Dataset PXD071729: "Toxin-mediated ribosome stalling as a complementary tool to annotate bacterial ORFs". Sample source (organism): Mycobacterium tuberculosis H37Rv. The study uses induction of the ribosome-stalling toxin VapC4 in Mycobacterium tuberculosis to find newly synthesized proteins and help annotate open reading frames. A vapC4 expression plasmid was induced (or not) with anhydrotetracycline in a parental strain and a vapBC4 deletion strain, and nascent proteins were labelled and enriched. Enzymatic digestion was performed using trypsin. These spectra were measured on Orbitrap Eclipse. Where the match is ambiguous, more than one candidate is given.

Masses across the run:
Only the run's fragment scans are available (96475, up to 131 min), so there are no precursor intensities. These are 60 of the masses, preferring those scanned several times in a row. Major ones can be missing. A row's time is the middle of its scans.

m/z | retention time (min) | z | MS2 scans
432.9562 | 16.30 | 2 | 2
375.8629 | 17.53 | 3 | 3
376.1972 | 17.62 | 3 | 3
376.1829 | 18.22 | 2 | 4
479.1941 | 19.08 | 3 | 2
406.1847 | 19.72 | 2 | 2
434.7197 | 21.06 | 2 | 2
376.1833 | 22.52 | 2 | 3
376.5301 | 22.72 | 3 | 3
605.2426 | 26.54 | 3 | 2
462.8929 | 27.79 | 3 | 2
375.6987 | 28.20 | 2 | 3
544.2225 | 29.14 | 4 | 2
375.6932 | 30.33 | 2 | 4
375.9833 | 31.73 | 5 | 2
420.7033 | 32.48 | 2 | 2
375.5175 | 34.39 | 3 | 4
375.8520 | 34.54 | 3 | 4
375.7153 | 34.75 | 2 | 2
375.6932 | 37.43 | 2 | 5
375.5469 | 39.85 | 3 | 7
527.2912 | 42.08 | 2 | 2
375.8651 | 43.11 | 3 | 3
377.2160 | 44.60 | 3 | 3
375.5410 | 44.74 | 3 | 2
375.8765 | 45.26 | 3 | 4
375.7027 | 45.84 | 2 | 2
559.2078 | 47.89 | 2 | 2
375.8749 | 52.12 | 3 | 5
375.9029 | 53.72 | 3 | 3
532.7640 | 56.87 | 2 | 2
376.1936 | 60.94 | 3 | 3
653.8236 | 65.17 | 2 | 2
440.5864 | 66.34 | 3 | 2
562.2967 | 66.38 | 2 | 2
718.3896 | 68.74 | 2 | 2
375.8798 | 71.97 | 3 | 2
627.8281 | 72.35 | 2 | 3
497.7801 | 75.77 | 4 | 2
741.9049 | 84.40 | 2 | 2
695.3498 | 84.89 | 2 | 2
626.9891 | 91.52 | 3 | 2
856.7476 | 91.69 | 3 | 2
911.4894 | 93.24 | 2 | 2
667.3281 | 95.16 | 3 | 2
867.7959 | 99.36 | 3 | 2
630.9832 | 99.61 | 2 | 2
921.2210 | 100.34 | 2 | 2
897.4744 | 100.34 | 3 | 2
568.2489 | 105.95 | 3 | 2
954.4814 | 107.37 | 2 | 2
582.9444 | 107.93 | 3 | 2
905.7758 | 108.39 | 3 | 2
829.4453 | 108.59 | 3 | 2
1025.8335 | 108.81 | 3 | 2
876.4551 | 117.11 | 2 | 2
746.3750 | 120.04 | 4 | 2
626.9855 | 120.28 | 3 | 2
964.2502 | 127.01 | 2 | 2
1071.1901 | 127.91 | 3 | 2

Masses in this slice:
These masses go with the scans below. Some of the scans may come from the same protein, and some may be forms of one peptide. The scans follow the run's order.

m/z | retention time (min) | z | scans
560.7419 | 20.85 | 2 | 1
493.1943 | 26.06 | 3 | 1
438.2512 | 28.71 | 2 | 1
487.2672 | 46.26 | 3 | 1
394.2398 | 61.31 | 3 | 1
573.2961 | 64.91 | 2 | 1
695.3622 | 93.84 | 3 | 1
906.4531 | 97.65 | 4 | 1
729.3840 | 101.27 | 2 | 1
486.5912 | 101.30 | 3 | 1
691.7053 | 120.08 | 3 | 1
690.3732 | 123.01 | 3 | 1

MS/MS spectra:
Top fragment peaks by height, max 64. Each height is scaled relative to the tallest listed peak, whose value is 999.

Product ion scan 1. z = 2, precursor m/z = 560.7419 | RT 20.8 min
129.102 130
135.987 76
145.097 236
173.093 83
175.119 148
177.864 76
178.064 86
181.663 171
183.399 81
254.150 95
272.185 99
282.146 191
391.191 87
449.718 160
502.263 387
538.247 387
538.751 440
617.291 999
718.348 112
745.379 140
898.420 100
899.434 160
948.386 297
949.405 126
Peaks accounted for:
175.12  y1 +R
502.26  y4 +PTE
617.29  y5 +D
718.35  y6 +T
948.39  y8 +DD
173.09  b2 +TA
145.10  a2
Match: TADDTDPTER [secure]
Protein: Ribosome small subunit-dependent GTPase A (Rv3228, O05873)

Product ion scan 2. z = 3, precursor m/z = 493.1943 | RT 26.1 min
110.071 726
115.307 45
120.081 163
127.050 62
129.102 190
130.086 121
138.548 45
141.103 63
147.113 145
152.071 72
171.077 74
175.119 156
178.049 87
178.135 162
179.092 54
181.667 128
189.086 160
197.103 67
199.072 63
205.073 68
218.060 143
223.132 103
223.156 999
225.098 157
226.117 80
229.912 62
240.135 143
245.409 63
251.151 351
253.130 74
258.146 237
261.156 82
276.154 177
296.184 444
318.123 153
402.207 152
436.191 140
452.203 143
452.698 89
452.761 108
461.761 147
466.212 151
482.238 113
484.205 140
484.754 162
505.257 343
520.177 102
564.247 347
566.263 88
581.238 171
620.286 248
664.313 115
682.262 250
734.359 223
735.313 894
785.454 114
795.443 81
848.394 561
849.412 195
Peaks accounted for: no assignments
Match: no peptide assigned

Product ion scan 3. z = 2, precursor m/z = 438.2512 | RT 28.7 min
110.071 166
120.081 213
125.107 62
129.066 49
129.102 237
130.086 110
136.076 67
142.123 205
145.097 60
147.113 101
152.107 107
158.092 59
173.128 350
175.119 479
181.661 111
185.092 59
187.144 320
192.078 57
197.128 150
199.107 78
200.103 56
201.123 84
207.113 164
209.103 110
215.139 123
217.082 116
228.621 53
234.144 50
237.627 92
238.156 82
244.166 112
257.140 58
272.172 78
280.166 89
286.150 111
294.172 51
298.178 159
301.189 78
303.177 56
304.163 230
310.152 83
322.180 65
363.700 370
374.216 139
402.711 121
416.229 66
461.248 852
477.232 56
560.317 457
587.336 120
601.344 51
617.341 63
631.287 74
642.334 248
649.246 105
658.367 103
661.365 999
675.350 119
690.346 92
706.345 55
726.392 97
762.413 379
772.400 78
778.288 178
Peaks accounted for:
175.12  y1 +R
303.18  y2 +Q
374.22  y3 +A
461.25  y4 +S
560.32  y5 +V
661.37  y6 +T
762.41  y7 +T
215.14  b2 +LT
158.09  y1-NH3
286.15  y2-NH3
322.18  y6-H2O(2+)
197.13  b2-H2O
298.18  b3-H2O
187.14  a2
173.13  int TV-CO
200.10  int AQ
201.12  int TV
Match: LTTVSAQR [secure]
Protein: Putative pre-16S rRNA nuclease (Rv2554c, P9WGV7)

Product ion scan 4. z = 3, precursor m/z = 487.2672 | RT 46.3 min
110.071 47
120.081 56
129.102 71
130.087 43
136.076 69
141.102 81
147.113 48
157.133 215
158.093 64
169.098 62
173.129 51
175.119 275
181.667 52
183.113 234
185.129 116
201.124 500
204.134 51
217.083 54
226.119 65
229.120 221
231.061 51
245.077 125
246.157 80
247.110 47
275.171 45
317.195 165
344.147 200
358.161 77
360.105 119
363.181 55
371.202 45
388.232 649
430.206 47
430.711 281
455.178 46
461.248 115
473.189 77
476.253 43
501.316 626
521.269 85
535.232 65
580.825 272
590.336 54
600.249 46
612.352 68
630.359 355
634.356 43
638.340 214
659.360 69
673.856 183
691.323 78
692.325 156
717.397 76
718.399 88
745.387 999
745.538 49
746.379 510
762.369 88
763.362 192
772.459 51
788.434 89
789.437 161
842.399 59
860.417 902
Peaks accounted for:
175.12  y1 +R
461.25  y4 +SAQ
580.83  y10(2+)
638.34  y11(2+) +D
673.86  y12(2+) +A
185.13  b2 +LA
158.09  y1-NH3
745.39  y7-NH3
157.13  a2
Match: LADERLTTVSAQR [probable]
Protein: Putative pre-16S rRNA nuclease (Rv2554c, P9WGV7)
Further peaks fit a co-eluting peptide: LDDELAAAR/2 at m/z 487.25, with b2 229.12, y2 246.16, y3 317.20, b3 344.15, y4 388.23, b4 473.19, y5 501.32, y6 630.36, y8 860.42

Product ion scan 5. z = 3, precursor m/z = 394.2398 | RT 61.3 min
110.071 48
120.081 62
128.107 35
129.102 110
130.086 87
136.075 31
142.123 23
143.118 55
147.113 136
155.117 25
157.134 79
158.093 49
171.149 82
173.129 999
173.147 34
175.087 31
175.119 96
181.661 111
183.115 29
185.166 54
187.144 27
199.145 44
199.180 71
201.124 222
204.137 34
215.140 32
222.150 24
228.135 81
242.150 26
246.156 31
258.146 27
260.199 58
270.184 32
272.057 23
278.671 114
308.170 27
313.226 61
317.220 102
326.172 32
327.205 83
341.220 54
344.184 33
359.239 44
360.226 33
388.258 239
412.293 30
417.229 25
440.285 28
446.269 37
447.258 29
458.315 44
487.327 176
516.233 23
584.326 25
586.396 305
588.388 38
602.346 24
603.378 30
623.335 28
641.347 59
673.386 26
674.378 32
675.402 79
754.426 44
Peaks accounted for:
147.11  y1 +K
204.14  y2 +G
360.23  y4 +GV
447.26  y5 +S
584.33  y6 +H
641.35  y7 +G
754.43  y8 +L
215.14  b2 +IT
129.10  y1-H2O
130.09  y1-NH3
623.34  y7-H2O
187.14  a2
110.07  immonium H
Match: ITVLLGHSGVGK [probable]
Protein: Ribosome small subunit-dependent GTPase A (Rv3228, O05873)
Further peaks fit a co-eluting peptide: SLVVAGIK/2 at m/z 393.76, with b2 201.12, y2 260.20, y3 317.22, y4 388.26, y5 487.33, y6 586.40

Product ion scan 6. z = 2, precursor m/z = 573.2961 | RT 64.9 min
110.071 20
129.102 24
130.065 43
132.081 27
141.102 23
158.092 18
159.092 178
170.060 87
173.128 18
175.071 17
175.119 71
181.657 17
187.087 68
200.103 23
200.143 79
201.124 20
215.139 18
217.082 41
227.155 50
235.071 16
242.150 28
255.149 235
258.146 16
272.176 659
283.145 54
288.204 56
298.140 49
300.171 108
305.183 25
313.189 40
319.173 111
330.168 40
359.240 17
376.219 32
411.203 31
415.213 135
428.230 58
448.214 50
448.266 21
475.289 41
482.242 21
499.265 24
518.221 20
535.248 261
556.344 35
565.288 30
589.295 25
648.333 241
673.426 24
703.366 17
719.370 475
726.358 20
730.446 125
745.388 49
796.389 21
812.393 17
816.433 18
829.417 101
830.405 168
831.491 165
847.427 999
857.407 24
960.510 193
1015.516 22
Peaks accounted for:
648.33  y6
745.39  y7 +P
816.43  y8 +A
217.08  b2 +TD
330.17  b3 +L
129.10  y1-H2O
Match: TDLAPAEPFGK [probable]
Protein: Ribosome small subunit-dependent GTPase A (Rv3228, O05873)
Further peaks fit a co-eluting peptide: WIQALSEGSR/2 at m/z 573.80, with y1 175.12, b2 300.17, y3 319.17, b3 428.23, y4 448.21, b4 499.27, y5 535.25, y7 719.37, y8 847.43, y9 960.51

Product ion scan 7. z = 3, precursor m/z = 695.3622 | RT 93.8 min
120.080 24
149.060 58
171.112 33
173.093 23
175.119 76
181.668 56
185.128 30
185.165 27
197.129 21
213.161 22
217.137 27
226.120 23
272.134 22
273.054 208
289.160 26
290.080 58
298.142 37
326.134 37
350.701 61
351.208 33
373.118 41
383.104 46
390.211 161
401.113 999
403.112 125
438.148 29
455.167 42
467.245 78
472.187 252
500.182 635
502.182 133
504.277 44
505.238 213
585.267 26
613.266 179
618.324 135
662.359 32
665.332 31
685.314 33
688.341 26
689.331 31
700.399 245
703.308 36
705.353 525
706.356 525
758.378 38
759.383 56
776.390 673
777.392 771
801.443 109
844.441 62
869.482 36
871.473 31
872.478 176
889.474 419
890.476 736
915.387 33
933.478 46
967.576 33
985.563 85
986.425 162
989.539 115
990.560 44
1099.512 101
Peaks accounted for:
175.12  y1 +R
504.28  y4 +ETV
700.40  y6 +PV
350.70  y6(2+)
801.44  y7 +T
872.48  y8 +A
985.56  y9 +L
171.11  b2 +IG
703.31  b7
915.39  b9 +PD
986.43  b10 +A
1099.51  b11 +I
Match: IGVAC[Carbamidomethyl]SDPDAILATPVETVR [probable]
Protein: Putative pre-16S rRNA nuclease (Rv2554c, P9WGV7)

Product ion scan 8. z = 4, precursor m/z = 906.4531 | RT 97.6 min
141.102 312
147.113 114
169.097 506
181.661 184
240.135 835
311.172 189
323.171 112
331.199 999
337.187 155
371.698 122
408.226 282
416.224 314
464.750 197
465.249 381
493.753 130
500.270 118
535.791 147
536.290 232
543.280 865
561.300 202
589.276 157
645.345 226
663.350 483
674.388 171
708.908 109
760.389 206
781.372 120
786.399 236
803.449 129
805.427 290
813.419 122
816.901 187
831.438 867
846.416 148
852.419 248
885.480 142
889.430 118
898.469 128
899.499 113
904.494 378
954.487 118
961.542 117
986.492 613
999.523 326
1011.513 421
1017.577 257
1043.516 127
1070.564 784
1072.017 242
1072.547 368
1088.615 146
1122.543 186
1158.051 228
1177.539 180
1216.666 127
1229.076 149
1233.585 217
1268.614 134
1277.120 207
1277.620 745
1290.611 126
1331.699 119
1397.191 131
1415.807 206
Peaks accounted for: no assignments
Match: not identified

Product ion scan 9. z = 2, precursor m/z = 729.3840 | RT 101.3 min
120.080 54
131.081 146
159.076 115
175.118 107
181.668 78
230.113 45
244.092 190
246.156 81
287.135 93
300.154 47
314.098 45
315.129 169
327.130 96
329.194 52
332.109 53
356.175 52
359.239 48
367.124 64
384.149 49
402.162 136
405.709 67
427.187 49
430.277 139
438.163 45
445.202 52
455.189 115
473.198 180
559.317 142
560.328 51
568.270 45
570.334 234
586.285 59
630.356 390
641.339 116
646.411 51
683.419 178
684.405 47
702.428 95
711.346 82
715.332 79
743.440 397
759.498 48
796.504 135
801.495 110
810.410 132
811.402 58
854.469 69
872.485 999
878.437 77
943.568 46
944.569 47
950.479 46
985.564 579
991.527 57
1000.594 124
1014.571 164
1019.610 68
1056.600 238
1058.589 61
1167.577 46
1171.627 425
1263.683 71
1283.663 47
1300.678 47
Peaks accounted for:
175.12  y1 +R
246.16  y2 +A
359.24  y3 +L
430.28  y4 +A
559.32  y5 +E
630.36  y6 +A
743.44  y7 +L
872.49  y8 +E
985.56  y9 +I
1056.60  y10 +A
1171.63  y11 +D
159.08  b2 +SA
287.14  b3 +Q
402.16  b4 +D
473.20  b5 +A
586.29  b6 +I
715.33  b7 +E
854.47  y8-H2O
641.34  y12-H2O(2+)
384.15  b4-H2O
455.19  b5-H2O
568.27  b6-H2O
131.08  a2
445.20  a5
244.09  int QD
300.15  int DAI
315.13  int AQD
Match: SAQDAIELAEALAR [secure]
Protein: Putative pre-16S rRNA nuclease (Rv2554c, P9WGV7)

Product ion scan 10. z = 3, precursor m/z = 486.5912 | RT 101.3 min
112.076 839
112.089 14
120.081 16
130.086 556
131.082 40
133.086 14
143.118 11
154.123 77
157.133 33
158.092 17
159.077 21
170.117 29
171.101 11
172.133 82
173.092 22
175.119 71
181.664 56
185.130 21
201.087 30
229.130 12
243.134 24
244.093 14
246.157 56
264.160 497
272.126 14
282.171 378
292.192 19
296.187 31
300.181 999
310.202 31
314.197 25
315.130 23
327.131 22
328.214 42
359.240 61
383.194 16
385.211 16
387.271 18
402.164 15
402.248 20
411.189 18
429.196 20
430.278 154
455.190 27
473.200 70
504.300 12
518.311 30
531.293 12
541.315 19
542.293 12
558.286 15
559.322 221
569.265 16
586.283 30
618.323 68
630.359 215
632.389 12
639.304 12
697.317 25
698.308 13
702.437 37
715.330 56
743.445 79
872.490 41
The same neutral mass as scan 9, at another charge and at about the same time. The peaks in common include that scan's y1, y2, y3, y4, y5, y6, y7 and y8.
Peaks accounted for:
175.12  y1 +R
246.16  y2 +A
359.24  y3 +L
430.28  y4 +A
559.32  y5 +E
630.36  y6 +A
743.45  y7 +L
872.49  y8 +E
159.08  b2 +SA
402.16  b4 +QD
473.20  b5 +A
586.28  b6 +I
715.33  b7 +E
158.09  y1-NH3
229.13  y2-NH3
541.32  y5-H2O
542.29  y5-NH3
455.19  b5-H2O
569.27  b6-NH3
697.32  b7-H2O
698.31  b7-NH3
131.08  a2
558.29  a6
272.13  int AEA
315.13  int AQD
385.21  int LAEA
429.20  int DAIE
112.09  immonium R-NH3
Match: SAQDAIELAEALAR [secure]
Protein: Putative pre-16S rRNA nuclease (Rv2554c, P9WGV7)

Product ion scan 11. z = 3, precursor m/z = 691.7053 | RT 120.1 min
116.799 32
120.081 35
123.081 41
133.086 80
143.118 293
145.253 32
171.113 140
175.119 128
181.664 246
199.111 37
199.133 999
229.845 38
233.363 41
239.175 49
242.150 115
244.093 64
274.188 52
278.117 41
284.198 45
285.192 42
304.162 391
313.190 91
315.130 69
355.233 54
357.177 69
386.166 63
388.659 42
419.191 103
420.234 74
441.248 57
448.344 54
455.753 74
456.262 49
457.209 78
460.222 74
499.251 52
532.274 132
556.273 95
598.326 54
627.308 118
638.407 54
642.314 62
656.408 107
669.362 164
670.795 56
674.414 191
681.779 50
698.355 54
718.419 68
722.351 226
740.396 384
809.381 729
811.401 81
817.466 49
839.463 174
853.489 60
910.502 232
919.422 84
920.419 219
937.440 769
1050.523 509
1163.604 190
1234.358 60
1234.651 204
Peaks accounted for:
175.12  y1 +R
304.16  y2 +E
419.19  y3 +D
532.27  y4 +L
722.35  y5 +W[Trp->Kynurenin]
809.38  y6 +S
937.44  y7 +Q
1050.52  y8 +L
1163.60  y9 +I
1234.65  y10 +A
171.11  b2 +AV
284.20  b3 +I
598.33  b6 +DQA
669.36  b7 +A
740.40  b8 +A
839.46  b9 +V
910.50  b10 +A
919.42  y7-H2O
920.42  y7-NH3
460.22  y7-H2O(2+)
143.12  a2
242.15  int LQ
244.09  int DQ
313.19  int AAAV
315.13  int DQA
355.23  int ILQ
357.18  int IDQ
386.17  int DQAA
Match: AVIDQAAAVAILQSW[Trp->Kynurenin]LDER [probable]
Protein: Putative pre-16S rRNA nuclease (Rv2554c, P9WGV7)

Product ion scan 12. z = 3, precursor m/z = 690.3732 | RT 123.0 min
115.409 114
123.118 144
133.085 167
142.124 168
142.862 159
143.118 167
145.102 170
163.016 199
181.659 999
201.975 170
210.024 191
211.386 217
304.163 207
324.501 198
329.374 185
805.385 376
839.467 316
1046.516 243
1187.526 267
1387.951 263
Relative to scan 11, the neutral mass is about 4.00 Da lighter. The peaks in common include scan 11's b9 and y2. Moved by the same mass: scan 11's y6 to 805.39, y8 to 1046.52.
Peaks accounted for:
304.16  y2 +ER
805.39  y6
1046.52  y8 +LQ
839.47  b9
143.12  a2
Match: AVIDQAAAVAILQSWLDER [uncertain]
Protein: Putative pre-16S rRNA nuclease (Rv2554c, P9WGV7), if the peptide is right

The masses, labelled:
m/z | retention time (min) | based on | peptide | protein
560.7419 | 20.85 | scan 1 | TADDTDPTER | Ribosome small subunit-dependent GTPase A (O05873)
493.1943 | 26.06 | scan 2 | unassigned | -
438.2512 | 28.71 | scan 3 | LTTVSAQR | Rv2554c
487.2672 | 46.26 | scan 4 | LADERLTTVSAQR | Rv2554c
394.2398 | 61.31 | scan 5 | ITVLLGHSGVGK | Ribosome small subunit-dependent GTPase A (O05873)
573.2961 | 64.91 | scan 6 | TDLAPAEPFGK | Ribosome small subunit-dependent GTPase A (O05873)
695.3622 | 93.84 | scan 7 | IGVAC[Carbamidomethyl]SDPDAILATPVETVR | Rv2554c
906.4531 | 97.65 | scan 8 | unassigned | -
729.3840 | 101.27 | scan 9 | SAQDAIELAEALAR | Rv2554c
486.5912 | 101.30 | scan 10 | SAQDAIELAEALAR | Rv2554c
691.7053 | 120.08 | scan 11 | AVIDQAAAVAILQSW[Trp->Kynurenin]LDER | Rv2554c
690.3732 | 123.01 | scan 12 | AVIDQAAAVAILQSWLDER (uncertain) | Rv2554c, if the peptide is right

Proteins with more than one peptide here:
- Scans 1, 5 and 6: 3 peptides of Ribosome small subunit-dependent GTPase A (Rv3228, O05873). These scans cover residues 105-114, 160-170 and 199-210 of its 330 residues.
- Scans 3, 4, 7, 9, 10 and 11: 5 peptides of Putative pre-16S rRNA nuclease (Rv2554c, P9WGV7). These scans cover residues 34-53, 91-104, 113-125 and 139-157 of its 170 residues. Scan 12 may belong here too.